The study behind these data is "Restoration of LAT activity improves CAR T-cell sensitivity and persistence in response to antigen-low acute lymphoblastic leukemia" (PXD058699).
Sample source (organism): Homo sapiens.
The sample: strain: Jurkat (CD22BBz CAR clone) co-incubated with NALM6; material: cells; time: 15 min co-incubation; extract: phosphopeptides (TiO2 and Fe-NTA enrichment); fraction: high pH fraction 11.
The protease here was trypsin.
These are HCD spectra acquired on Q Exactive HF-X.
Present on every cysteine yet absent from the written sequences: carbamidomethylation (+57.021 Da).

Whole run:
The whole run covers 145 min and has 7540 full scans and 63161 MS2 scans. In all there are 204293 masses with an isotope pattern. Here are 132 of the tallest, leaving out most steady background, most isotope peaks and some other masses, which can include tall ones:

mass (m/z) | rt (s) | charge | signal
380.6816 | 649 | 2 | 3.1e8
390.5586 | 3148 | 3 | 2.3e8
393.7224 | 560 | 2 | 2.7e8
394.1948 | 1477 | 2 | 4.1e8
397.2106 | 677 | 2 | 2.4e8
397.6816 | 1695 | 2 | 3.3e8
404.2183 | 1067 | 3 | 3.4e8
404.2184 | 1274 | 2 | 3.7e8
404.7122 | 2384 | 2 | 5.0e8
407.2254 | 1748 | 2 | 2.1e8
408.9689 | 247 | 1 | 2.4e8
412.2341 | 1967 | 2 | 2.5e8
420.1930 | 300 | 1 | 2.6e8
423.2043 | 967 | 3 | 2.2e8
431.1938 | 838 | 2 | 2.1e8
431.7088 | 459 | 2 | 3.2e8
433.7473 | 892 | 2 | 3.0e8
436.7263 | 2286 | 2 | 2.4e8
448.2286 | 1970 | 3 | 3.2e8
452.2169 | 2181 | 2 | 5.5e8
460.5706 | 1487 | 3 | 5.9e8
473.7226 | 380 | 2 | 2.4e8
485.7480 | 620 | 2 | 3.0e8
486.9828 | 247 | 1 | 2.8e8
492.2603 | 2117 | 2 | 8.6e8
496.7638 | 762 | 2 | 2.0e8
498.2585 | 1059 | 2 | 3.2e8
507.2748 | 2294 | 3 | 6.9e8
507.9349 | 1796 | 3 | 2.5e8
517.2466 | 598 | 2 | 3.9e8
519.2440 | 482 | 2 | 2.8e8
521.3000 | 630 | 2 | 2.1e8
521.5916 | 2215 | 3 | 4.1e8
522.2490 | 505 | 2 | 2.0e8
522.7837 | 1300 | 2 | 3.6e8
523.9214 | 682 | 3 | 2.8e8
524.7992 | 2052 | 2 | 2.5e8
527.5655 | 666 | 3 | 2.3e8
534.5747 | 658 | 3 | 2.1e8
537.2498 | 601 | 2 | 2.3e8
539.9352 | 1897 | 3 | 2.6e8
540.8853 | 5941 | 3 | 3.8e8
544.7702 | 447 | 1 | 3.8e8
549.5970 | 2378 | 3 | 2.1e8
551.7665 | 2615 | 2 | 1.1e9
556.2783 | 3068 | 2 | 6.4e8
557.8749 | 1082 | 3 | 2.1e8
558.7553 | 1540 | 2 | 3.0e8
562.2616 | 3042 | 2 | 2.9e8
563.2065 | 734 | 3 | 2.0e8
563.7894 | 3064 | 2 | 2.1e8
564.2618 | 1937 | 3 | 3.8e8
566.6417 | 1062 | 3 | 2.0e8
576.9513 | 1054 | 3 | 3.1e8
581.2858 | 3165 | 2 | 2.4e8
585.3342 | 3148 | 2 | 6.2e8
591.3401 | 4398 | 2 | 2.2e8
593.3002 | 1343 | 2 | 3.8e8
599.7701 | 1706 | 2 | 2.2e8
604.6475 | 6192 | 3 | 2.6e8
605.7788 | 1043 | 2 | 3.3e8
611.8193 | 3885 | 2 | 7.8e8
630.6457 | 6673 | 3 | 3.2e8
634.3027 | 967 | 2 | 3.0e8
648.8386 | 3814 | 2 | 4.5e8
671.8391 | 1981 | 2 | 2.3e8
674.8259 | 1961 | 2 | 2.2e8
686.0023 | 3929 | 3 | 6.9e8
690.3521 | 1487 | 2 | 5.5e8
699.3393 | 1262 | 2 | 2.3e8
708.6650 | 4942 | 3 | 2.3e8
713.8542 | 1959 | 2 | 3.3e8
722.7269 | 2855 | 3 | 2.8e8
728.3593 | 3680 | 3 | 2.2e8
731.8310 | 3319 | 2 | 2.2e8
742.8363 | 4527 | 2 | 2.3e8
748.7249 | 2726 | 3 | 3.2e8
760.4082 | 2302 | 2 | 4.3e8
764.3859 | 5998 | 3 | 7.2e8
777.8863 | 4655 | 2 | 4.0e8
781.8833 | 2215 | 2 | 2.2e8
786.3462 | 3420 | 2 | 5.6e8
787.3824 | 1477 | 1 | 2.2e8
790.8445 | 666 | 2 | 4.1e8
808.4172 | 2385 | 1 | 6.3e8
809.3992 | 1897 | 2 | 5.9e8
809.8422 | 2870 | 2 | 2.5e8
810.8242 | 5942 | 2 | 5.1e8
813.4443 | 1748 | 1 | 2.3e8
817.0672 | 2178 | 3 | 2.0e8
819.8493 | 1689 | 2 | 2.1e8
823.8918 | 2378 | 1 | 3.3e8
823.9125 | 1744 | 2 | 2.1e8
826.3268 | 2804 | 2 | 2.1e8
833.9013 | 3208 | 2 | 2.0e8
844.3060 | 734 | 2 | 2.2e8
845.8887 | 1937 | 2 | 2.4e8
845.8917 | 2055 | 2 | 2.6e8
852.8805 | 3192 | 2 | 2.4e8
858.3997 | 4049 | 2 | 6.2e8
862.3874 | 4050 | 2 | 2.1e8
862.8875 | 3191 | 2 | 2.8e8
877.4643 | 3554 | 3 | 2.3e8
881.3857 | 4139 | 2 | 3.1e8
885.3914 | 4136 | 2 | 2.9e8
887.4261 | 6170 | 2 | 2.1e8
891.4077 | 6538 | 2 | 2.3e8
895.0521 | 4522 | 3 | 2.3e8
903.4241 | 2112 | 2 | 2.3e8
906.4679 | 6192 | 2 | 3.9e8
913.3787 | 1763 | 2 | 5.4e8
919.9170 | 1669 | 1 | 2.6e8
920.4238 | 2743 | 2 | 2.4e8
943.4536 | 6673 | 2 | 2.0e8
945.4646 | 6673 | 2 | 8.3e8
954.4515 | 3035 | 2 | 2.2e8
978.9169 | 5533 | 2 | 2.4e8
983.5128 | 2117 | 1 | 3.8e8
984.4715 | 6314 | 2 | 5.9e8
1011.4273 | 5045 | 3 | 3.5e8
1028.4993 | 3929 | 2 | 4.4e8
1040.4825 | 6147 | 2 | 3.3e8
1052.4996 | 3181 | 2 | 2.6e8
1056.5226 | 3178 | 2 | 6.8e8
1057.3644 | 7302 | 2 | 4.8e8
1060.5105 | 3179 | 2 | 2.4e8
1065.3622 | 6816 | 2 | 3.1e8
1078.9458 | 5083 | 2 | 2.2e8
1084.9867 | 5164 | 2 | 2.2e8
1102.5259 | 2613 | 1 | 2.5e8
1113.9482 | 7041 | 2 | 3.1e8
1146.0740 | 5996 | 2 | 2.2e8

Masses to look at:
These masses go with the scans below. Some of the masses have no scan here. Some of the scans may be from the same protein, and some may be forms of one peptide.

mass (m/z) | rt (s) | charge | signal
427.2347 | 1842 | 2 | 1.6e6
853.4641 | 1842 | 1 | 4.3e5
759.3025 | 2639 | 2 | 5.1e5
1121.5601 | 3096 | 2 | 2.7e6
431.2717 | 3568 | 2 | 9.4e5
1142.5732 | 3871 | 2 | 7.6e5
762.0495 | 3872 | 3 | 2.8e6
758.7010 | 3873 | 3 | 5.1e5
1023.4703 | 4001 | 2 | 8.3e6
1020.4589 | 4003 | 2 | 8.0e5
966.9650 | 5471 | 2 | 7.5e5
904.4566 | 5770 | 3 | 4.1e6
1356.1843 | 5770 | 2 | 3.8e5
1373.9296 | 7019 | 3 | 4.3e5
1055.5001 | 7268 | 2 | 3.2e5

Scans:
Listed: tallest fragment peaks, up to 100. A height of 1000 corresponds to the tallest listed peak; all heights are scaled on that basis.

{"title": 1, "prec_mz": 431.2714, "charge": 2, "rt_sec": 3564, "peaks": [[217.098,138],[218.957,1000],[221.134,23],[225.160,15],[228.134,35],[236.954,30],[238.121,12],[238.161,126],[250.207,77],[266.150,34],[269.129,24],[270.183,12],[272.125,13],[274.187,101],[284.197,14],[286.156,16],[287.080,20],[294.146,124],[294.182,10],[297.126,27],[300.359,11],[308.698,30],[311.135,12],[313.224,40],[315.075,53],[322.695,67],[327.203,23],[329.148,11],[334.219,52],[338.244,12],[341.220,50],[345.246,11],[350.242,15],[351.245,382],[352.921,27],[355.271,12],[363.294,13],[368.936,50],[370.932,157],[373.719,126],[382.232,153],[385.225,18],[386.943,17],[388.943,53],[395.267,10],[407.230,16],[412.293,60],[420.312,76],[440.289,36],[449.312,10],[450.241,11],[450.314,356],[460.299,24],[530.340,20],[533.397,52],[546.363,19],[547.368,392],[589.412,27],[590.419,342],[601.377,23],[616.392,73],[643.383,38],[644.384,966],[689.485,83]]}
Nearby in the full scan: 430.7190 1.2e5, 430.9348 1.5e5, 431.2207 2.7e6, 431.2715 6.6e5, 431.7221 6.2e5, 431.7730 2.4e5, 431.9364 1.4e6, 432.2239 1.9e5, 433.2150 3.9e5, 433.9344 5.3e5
Assigned peaks: y2 at 250.207, b3 at 272.125, b4-H2O at 311.135, b4 at 329.148, y7++ at 345.246, y3 at 363.294, y4 at 420.312, y5 at 533.397, y6 at 590.419, y7 at 689.485
ID: GDVGLGLVK(+4.03)
Confidence: 0.85
Protein: Staphylococcal nuclease domain-containing protein 1 (SND1, Q7KZF4)

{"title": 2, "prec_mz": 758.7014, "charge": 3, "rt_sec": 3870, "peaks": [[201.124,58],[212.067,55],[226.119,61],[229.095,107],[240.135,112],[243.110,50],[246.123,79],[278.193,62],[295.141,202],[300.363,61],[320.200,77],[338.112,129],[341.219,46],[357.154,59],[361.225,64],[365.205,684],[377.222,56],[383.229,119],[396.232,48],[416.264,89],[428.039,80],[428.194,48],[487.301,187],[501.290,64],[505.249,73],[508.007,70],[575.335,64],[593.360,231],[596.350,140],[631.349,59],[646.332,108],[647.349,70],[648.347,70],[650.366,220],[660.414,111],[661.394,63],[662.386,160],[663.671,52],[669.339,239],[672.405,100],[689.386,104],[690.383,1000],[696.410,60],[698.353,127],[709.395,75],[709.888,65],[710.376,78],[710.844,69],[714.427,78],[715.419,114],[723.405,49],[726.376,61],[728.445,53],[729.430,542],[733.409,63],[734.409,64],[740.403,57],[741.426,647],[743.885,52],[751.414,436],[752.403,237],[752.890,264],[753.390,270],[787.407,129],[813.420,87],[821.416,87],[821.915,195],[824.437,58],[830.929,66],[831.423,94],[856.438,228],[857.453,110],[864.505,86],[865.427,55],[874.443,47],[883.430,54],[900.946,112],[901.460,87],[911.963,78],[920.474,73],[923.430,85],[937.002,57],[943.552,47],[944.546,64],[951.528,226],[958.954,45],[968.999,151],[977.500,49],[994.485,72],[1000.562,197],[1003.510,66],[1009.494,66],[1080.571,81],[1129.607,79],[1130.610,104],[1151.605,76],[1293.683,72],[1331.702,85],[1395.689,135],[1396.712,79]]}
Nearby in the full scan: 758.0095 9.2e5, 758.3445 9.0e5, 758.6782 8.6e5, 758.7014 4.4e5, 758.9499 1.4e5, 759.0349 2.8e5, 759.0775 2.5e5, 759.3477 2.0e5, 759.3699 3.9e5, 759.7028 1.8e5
Assigned peaks: b3-H3PO4 at 240.135, b3 at 338.112, y4 at 416.264, y5 at 487.301, y18+++ at 646.332, y6 at 650.366, y13++ at 698.353, y7-H2O at 733.409, y7 at 751.414, y14-H2O++ at 753.390, y16-CH4SO++ at 824.437, y16++ at 856.438, y8 at 864.505, y17-NH3++ at 911.963, y17++ at 920.474, y18-CH4SO++ at 937.002, y9 at 951.528, y18++ at 968.999, y19-H3PO4++ at 1003.510, y10 at 1080.571, y11 at 1151.605, y13-CH4SO at 1331.702, y13 at 1395.689
ID: AVS(+79.97)PQSTKPM(+15.99)AESITYAAVAR
Confidence: 0.99
Protein: Leukocyte-associated immunoglobulin-like receptor 1 (LAIR1, Q6GTX8)

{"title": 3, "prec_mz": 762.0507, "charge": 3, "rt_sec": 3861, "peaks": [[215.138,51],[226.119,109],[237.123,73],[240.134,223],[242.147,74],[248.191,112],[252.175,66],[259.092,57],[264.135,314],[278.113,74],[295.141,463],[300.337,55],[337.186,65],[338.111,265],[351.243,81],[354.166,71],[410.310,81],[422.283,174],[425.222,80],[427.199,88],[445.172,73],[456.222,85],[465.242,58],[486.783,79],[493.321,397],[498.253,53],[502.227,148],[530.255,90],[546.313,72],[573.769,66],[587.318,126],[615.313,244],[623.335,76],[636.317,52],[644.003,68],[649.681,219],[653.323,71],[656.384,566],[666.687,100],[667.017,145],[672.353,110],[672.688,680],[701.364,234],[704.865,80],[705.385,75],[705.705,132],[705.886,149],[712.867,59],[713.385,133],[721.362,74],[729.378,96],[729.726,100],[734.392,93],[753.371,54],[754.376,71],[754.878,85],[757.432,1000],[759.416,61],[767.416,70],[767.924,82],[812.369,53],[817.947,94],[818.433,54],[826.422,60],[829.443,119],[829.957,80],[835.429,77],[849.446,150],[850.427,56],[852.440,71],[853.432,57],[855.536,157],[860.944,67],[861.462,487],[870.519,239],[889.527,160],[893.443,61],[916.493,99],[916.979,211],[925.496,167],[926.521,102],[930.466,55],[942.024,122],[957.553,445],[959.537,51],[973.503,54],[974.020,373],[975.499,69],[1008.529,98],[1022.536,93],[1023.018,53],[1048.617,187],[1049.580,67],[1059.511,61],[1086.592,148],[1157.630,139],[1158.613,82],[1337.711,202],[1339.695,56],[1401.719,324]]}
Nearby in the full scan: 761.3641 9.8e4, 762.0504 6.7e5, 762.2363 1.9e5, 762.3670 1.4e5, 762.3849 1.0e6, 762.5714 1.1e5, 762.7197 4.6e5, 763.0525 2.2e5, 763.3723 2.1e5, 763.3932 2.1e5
Compared with scan 2, this peptide measures about 10.05 Da heavier. Recurring here: that scan's b3. Shifted by that mass, divided by the ion's charge: scan 2's y16++ to 861.462, y17++ to 925.496, y18++ to 974.020, y18+++ to 649.681.
Assigned peaks: int IT at 215.138, int PQ at 226.119, b3-H3PO4 at 240.134, y2 at 252.175, b4-H3PO4 at 337.186, b3 at 338.111, y3 at 351.243, y4 at 422.283, y5 at 493.321, b12-H3PO4++ at 615.313, y18+++ at 649.681, b7-H3PO4 at 653.323, y6 at 656.384, y13++ at 701.364, y7 at 757.432, y14++ at 767.416, y14++ isotope at 767.924, y15++ at 817.947, y16++ at 861.462, y8 at 870.519, y17-H2O++ at 916.493, y17-NH3++ at 916.979, y17++ at 925.496, y18-CH4SO++ at 942.024, y9 at 957.553, y18++ at 974.020, y19-H3PO4++ at 1008.529, y10 at 1086.592, y11 at 1157.630, y13-CH4SO at 1337.711, y13 at 1401.719
ID: AVS(+79.97)PQSTK(+4.03)PM(+15.99)AESITYAAVAR(+6.02)
Confidence: 0.99
Protein: Leukocyte-associated immunoglobulin-like receptor 1 (LAIR1, Q6GTX8)

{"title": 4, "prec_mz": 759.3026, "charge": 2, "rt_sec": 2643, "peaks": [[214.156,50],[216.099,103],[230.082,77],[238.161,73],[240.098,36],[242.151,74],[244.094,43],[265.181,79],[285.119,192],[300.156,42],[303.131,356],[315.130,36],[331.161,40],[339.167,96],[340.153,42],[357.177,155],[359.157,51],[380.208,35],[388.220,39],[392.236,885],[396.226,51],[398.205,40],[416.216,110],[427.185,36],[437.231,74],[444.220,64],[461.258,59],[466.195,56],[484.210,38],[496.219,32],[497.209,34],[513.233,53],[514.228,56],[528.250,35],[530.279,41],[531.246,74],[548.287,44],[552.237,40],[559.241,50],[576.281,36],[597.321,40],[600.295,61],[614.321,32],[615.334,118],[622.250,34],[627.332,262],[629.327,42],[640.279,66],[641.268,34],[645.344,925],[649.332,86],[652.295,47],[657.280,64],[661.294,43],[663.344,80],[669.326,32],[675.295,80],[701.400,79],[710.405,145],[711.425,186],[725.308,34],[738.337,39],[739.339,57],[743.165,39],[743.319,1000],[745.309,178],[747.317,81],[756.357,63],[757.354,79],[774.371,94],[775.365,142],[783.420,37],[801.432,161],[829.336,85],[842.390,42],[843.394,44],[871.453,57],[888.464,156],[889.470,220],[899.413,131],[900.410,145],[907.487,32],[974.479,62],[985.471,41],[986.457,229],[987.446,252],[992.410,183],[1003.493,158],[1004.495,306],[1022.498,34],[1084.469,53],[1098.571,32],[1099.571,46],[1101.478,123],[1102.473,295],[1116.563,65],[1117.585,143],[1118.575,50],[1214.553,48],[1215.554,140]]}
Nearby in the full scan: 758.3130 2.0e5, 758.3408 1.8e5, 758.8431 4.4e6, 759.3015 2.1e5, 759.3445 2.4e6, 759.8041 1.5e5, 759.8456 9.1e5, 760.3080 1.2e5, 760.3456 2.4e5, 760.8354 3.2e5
Assigned peaks: y3 at 265.181, b3 at 300.156, y4 at 380.208, y5 at 437.231, y6 at 600.295, y9-H3PO4 at 992.410
ID: LGEQYS(+79.97)CYGDGGK(+4.03)
Confidence: 0.90
Protein: BEN domain-containing protein 3 (BEND3, Q5T5X7)

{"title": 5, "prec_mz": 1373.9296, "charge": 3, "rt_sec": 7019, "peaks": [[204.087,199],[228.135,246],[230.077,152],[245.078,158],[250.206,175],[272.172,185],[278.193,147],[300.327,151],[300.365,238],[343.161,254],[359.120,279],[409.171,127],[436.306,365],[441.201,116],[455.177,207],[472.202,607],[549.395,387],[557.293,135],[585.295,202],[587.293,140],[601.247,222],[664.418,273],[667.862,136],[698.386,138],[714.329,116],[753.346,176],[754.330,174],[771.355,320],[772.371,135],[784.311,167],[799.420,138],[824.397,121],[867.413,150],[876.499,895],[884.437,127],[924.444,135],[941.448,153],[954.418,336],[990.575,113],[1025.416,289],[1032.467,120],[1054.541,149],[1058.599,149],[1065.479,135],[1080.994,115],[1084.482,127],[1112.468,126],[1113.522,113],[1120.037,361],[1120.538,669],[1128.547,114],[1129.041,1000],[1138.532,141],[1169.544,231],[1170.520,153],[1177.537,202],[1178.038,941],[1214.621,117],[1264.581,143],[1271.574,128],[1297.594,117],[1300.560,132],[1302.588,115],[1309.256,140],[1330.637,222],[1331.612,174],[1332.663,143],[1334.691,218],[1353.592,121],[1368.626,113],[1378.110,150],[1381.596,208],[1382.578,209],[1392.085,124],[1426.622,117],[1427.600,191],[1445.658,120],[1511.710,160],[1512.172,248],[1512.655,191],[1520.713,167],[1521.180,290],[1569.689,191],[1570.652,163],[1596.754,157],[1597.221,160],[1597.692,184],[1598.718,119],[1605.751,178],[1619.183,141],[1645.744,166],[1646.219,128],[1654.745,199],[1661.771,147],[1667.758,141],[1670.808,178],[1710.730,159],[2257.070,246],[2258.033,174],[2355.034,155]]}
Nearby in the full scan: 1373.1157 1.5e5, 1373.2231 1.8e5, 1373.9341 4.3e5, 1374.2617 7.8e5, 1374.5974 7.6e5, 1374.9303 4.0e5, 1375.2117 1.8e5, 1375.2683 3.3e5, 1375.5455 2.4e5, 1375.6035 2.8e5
Assigned peaks: b2 at 228.135, int ND at 230.077, int DE at 245.078, y2 at 250.206, b3 at 343.161, int NDE at 359.120, y4 at 436.306, int LPDD at 441.201, b4-NH3 at 455.177, b4 at 472.202, y5 at 549.395, a5 at 557.293, b5 at 585.295, y6 at 664.418, b6 at 714.329, b7-H2O at 753.346, b7-NH3 at 754.330, b7 at 771.355, b8-NH3 at 867.413, y8 at 876.499, b8 at 884.437, b9-NH3 at 924.444, b9 at 941.448, b10 at 1054.541, y10-H3PO4 at 1058.599, y18++ at 1080.994, y20-H3PO4++ at 1129.041, y20++ at 1178.038, y12 at 1330.637, y13 at 1445.658, y29-H3PO4++ at 1569.689, y31-H3PO4++ at 1654.745, b17-H3PO4 at 1667.758, y15-H3PO4 at 1670.808, y20-H3PO4 at 2257.070, y19 at 2258.033, y20 at 2355.034
ID: INDELEGLGLDAGS(+79.97)EGDPPR(+6.02)DDCYDSSS(+79.97)LPDDISVVK(+4.03)
Confidence: 0.80
Other possibilities: INDELEGLGLDAGS(+79.97)EGDPPR(+6.02)DDCYDSS(+79.97)SLPDDISVVK(+4.03) (prob. 0.10); INDELEGLGLDAGS(+79.97)EGDPPR(+6.02)DDCYDS(+79.97)SSLPDDISVVK(+4.03) (prob. 0.10)
Protein: BEN domain-containing protein 3 (BEND3, Q5T5X7)

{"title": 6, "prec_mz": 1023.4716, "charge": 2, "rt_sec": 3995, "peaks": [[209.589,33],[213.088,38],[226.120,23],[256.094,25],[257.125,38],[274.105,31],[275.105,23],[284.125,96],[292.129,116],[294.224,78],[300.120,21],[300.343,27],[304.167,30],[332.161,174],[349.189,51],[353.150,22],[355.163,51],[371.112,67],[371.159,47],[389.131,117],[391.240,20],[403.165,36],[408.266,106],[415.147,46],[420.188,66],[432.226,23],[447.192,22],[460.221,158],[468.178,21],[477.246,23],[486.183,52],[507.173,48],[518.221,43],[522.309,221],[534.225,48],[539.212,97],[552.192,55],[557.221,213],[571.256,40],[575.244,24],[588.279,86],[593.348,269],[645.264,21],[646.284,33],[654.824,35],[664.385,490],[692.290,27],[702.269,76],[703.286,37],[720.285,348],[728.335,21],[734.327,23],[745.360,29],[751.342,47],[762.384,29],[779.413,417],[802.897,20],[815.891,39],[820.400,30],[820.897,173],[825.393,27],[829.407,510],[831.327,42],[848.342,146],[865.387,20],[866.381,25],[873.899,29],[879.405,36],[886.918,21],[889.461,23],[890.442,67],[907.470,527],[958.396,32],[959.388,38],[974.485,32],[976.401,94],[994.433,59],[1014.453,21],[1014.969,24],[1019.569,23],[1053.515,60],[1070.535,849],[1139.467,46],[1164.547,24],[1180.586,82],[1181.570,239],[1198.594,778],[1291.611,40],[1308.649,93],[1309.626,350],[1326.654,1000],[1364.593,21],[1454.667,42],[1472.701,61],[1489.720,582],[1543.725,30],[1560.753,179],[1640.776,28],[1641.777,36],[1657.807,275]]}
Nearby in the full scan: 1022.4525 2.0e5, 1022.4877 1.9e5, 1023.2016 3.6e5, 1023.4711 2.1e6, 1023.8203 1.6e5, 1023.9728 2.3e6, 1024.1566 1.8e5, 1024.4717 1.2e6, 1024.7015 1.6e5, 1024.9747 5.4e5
Assigned peaks: int DP at 213.088, b3-H2O at 256.094, int QQ at 257.125, b3 at 274.105, int DPA at 284.125, int YQ at 292.129, y2 at 294.224, int SDP at 300.120, int PAY at 332.161, int SDPA at 371.159, b4 at 389.131, y3-NH3 at 391.240, y3 at 408.266, int YQQ at 420.188, int DPAY at 447.192, int PAYQ at 460.221, b5-H2O at 468.178, b5 at 486.183, y4 at 522.309, b6-H2O at 539.212, b6 at 557.221, int PAYQQ at 588.279, y5 at 593.348, y11-H2O++ at 654.824, y6 at 664.385, a7 at 692.290, b7-H2O at 702.269, b7 at 720.285, y12++ at 745.360, int PAYQQY at 751.342, y7-NH3 at 762.384, y7 at 779.413, y14-H2O++ at 820.400, y14-NH3++ at 820.897, y14++ at 829.407, b8 at 848.342, y15++ at 886.918, y8-H2O at 889.461, y8-NH3 at 890.442, y8 at 907.470, b9-H2O at 958.396, b9 at 976.401, y9-NH3 at 1053.515, y9 at 1070.535, b10 at 1139.467, y10-H2O at 1180.586, y10-NH3 at 1181.570, y10 at 1198.594, y11-H2O at 1308.649, y11-NH3 at 1309.626, y11 at 1326.654, y12-NH3 at 1472.701, y12 at 1489.720, y13-NH3 at 1543.725, y13 at 1560.753, y14-NH3 at 1640.776, y14-NH3 isotope at 1641.777, y14 at 1657.807
ID: GESDPAYQQYQDAANNLR(+6.02)
Confidence: 0.99
Protein: Protein disulfide-isomerase A4 (PDIA4, P13667)

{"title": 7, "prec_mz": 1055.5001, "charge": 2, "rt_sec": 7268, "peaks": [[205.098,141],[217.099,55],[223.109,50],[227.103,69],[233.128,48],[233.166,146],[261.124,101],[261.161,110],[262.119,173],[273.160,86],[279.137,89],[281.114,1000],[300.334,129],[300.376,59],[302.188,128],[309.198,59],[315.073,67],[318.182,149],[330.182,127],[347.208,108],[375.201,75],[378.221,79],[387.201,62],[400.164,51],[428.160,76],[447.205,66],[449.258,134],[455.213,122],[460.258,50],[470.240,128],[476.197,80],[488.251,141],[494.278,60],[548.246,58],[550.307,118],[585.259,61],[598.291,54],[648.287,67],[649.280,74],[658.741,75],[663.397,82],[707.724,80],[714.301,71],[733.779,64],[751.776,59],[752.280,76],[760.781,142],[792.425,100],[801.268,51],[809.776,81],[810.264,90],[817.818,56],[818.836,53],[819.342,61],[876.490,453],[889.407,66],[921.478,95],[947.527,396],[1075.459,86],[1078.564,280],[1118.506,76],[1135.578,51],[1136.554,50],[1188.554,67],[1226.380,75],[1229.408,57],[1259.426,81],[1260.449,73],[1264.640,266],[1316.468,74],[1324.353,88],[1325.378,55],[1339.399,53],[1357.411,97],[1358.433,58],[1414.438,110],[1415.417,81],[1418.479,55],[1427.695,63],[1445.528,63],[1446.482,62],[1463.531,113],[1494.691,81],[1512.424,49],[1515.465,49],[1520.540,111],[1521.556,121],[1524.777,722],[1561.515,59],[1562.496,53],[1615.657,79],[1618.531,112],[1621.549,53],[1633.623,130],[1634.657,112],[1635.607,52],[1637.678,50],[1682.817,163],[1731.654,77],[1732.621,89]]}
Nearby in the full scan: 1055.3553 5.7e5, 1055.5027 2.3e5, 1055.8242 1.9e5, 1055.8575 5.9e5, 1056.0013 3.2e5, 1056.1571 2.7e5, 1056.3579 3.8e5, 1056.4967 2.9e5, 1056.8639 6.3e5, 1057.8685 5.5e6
Assigned peaks: b2-H3PO4 at 217.099, b2 at 315.073, int FIG at 318.182, b3-H3PO4 at 330.182, b4-H3PO4 at 387.201, a3 at 400.164, b3 at 428.160, int PYW at 447.205, b5-H3PO4 at 488.251, int TPYW at 548.246, int PYWMA at 649.280, y8 at 876.490, y9 at 947.527, y10 at 1078.564, y11 at 1264.640, y12 at 1427.695, y13 at 1524.777, y15 at 1682.817
ID: S(+79.97)FIGTPYWMAPEVAAVER(+6.02)
Confidence: 0.99
Protein: Mitogen-activated protein kinase kinase kinase kinase 2 (MAP4K2, Q12851) (or a close relative)

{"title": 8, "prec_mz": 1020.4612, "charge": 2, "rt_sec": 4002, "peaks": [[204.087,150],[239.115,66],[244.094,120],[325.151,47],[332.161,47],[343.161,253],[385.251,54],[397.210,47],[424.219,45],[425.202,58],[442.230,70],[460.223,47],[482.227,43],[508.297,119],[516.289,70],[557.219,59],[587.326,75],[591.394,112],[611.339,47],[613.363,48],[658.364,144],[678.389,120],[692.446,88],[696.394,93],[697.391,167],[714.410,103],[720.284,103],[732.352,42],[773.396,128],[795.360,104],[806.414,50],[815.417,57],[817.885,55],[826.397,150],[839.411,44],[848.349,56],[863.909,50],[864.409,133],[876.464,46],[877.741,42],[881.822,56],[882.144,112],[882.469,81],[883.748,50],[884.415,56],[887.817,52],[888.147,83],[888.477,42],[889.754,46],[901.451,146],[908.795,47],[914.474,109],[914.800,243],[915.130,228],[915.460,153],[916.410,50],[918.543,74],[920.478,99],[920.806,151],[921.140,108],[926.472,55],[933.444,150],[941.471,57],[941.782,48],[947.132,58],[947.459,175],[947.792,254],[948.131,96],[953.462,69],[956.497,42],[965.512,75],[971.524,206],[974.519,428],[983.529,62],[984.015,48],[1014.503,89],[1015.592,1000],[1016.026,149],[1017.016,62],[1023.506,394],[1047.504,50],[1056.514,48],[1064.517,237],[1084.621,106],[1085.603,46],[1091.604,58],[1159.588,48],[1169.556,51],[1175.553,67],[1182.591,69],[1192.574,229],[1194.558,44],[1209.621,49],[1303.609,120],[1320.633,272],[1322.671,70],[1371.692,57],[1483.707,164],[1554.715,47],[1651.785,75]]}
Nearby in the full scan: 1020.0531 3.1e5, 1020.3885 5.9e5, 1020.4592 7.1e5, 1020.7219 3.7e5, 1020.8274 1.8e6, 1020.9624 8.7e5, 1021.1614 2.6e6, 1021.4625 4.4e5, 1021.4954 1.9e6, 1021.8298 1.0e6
Against scan 6, this peptide measures about 6.02 Da lighter. Recurring here: that scan's b6, b7 and b8. Shifted by that mass: that scan's y4 to 516.289, y5 to 587.326, y6 to 658.364, y7 to 773.396, y8 to 901.451.
Assigned peaks: int PAY at 332.161, int PAYQ at 460.223, y4 at 516.289, b6 at 557.219, y5 at 587.326, y6 at 658.364, b7 at 720.284, y7 at 773.396, y14-NH3++ at 817.885, y14++ at 826.397, b8 at 848.349, y8-NH3 at 884.415, y8 at 901.451, y9 at 1064.517, y10-NH3 at 1175.553, y10 at 1192.574, y11-NH3 at 1303.609, y11 at 1320.633, y12 at 1483.707, y13 at 1554.715, y14 at 1651.785
ID: GESDPAYQQYQDAANNLR
Confidence: 0.99
Protein: Protein disulfide-isomerase A4 (PDIA4, P13667)

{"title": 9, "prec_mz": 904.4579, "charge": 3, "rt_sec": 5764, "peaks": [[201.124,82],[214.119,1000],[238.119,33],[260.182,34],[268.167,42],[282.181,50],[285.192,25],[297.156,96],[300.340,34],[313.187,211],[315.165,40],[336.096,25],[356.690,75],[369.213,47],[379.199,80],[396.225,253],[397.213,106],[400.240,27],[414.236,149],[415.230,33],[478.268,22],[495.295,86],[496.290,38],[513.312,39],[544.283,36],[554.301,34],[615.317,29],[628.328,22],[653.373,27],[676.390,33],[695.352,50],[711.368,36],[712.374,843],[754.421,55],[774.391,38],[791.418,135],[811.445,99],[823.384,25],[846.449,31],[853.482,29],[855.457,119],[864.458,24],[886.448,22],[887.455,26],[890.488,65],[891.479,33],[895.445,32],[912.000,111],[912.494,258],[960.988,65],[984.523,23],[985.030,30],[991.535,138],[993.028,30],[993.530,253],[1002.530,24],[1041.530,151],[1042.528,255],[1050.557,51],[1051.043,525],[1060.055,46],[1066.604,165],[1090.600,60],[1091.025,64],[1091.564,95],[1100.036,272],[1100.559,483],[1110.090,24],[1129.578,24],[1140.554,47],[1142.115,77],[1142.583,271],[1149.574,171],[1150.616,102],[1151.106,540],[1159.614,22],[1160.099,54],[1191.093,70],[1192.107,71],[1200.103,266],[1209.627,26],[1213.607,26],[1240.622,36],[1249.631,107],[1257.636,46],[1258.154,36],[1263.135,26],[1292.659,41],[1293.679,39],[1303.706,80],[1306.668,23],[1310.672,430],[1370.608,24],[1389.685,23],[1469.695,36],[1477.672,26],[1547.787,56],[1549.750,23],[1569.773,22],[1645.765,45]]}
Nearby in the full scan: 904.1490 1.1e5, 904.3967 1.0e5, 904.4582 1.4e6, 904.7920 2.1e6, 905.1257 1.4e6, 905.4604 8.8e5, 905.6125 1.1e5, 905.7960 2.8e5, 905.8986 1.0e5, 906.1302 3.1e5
Assigned peaks: int VT at 201.124, b2 at 214.119, int R(+6.02)P at 260.182, int VPA at 268.167, a3 at 285.192, int NVT-H2O at 297.156, b3 at 313.187, int NVT at 315.165, int PAS(+79.97) at 336.096, y6++ at 356.690, int TVPA at 369.213, y3-H2O at 379.199, b4-H2O at 396.225, y3 at 397.213, b4 at 414.236, b5-H2O at 495.295, b5 at 513.312, y4 at 544.283, int DYIR(+6.02) at 554.301, y5 at 615.317, b6 at 628.328, y6-NH3 at 695.352, y6 at 712.374, y15-H3PO4++ at 774.391, y7 at 811.445, y15++ at 823.384, y16-H3PO4++ at 855.457, b8-NH3 at 887.455, y17-H3PO4++ at 912.000, y8 at 912.494, y17++ at 960.988, y18-H3PO4++ at 993.530, y9 at 1041.530, y18++ at 1042.528, y19-H3PO4++ at 1051.043, b9 at 1066.604, y19-H2O++ at 1091.025, y19++ at 1100.036, y20-H2O++ at 1140.554, y10 at 1142.583, y20++ at 1149.574, y21-H3PO4++ at 1151.106, y21-H2O++ at 1191.093, y21++ at 1200.103, y11 at 1213.607, y22-H2O++ at 1240.622, y22++ at 1249.631, y12-H2O at 1292.659, b12-H3PO4 at 1303.706, y23++ at 1306.668, y12 at 1310.672, y13 at 1477.672, y15-H3PO4 at 1547.787, b14 at 1569.773, y15 at 1645.765
ID: VNVTVDYIR(+6.02)PAS(+79.97)PATETVPAFSER(+6.02)
Confidence: 0.99
Protein: Staphylococcal nuclease domain-containing protein 1 (SND1, Q7KZF4)

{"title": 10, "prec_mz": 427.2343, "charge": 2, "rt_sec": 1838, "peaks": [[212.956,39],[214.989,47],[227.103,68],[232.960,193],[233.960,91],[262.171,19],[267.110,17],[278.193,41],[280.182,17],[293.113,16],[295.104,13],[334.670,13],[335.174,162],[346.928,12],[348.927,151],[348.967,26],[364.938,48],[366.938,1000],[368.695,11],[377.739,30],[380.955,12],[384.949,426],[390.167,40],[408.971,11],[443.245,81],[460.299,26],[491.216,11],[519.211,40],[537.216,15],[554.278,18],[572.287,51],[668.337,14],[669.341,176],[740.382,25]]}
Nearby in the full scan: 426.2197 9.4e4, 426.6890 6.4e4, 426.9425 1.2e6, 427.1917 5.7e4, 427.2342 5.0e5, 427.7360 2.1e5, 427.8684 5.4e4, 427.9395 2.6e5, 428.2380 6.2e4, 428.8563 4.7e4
Assigned peaks: y2-H2O at 262.171, y2 at 280.182, y5++ at 335.174, y3 at 443.245, y4-H2O at 554.278, y4 at 572.287, y5 at 669.341, y6 at 740.382
ID: LAPEYEK(+4.03)
Confidence: 0.99
Protein: Protein disulfide-isomerase A4 (PDIA4, P13667)

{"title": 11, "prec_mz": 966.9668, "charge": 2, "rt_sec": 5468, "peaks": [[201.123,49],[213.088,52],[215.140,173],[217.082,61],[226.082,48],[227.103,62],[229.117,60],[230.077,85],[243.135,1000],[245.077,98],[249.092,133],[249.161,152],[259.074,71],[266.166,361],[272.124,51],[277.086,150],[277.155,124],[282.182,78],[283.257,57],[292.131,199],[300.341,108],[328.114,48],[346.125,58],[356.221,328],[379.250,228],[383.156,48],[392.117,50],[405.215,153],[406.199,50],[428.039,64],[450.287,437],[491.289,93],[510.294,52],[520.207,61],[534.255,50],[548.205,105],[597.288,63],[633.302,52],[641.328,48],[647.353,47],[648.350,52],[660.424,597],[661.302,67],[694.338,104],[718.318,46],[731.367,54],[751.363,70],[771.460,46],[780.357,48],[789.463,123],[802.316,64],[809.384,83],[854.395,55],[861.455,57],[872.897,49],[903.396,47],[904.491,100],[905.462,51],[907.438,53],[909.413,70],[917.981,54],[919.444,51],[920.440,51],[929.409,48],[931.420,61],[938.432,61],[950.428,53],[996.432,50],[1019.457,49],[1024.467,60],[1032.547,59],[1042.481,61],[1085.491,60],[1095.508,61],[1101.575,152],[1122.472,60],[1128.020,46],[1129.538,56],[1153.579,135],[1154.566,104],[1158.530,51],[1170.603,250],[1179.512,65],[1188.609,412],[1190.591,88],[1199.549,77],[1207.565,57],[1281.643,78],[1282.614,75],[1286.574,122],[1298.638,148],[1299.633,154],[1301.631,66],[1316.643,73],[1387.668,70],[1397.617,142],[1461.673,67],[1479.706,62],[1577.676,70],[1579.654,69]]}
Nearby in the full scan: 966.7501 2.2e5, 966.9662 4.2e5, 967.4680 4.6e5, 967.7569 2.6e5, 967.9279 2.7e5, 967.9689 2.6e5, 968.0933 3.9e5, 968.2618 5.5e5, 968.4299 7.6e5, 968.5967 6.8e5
Assigned peaks: int LD-CO at 201.123, a2 at 215.140, int DE-CO at 217.082, int EP at 227.103, int LD at 229.117, b2 at 243.135, int DE at 245.077, int IY-CO at 249.161, y2 at 266.166, int IY at 277.155, int PIA at 282.182, int YQ at 292.131, b3 at 356.221, y3 at 379.250, int IYQ at 405.215, int EIY at 406.199, y4 at 450.287, int PIALD at 510.294, int EIYQ at 534.255, y6 at 660.424, y7-H2O at 771.460, y13-H2O++ at 780.357, y7 at 789.463, y8 at 904.491, p-H3PO4++ at 917.981, y9 at 1032.547, y10-H3PO4 at 1101.575, y11-H3PO4 at 1188.609, y10 at 1199.549, y11 at 1286.574, y12-H3PO4 at 1316.643, y12-NH3 at 1397.617, y13-H3PO4 at 1479.706, y13 at 1577.676
ID: LEIYQSS(+79.97)QDEPIALDK(+4.03)
Confidence: 0.99
Protein: Nucleolar protein 4-like (NOL4L, Q96MY1)

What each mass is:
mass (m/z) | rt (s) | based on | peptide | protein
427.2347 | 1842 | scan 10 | LAPEYEK(+4.03) | PDIA4
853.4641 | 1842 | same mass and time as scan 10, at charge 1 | LAPEYEK(+4.03) | PDIA4
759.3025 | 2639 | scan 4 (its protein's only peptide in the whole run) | LGEQYS(+79.97)CYGDGGK(+4.03) | BEND3 (rests on one peptide)
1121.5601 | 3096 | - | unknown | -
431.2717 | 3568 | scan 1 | GDVGLGLVK(+4.03) | SND1
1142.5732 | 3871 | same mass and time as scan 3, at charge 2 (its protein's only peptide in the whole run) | AVS(+79.97)PQSTK(+4.03)PM(+15.99)AESITYAAVAR(+6.02) | LAIR1 (rests on one peptide)
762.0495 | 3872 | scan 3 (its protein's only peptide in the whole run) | AVS(+79.97)PQSTK(+4.03)PM(+15.99)AESITYAAVAR(+6.02) | LAIR1 (rests on one peptide)
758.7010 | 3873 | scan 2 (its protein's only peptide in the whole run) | AVS(+79.97)PQSTKPM(+15.99)AESITYAAVAR | LAIR1 (rests on one peptide)
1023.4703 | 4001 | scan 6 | GESDPAYQQYQDAANNLR(+6.02) | PDIA4
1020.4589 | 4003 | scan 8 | GESDPAYQQYQDAANNLR | PDIA4
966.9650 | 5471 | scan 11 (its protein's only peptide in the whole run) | LEIYQSS(+79.97)QDEPIALDK(+4.03) | NOL4L (rests on one peptide)
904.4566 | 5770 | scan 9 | VNVTVDYIR(+6.02)PAS(+79.97)PATETVPAFSER(+6.02) | SND1
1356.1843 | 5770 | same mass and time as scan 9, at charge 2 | VNVTVDYIR(+6.02)PAS(+79.97)PATETVPAFSER(+6.02) | SND1
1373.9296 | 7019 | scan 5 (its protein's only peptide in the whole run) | INDELEGLGLDAGS(+79.97)EGDPPR(+6.02)DDCYDSSS(+79.97)LPDDISVVK(+4.03) (site uncertain) | BEND3 (rests on one peptide)
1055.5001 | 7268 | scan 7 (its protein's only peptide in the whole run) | S(+79.97)FIGTPYWMAPEVAAVER(+6.02) | MAP4K2 (or a close relative) (rests on one peptide)

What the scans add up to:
- Scans 1 and 9: 2 peptides of Staphylococcal nuclease domain-containing protein 1 (SND1, Q7KZF4). These scans cover residues 415-438 and 849-857 of its 910 residues.
- Scans 4 and 5: 2 peptides of BEN domain-containing protein 3 (BEND3, Q5T5X7). These scans cover residues 428-440 and 476-512 of its 828 residues.
- Scans 6, 8 and 10: 2 peptides of Protein disulfide-isomerase A4 (PDIA4, P13667). These scans cover residues 212-218 and 314-331 of its 645 residues.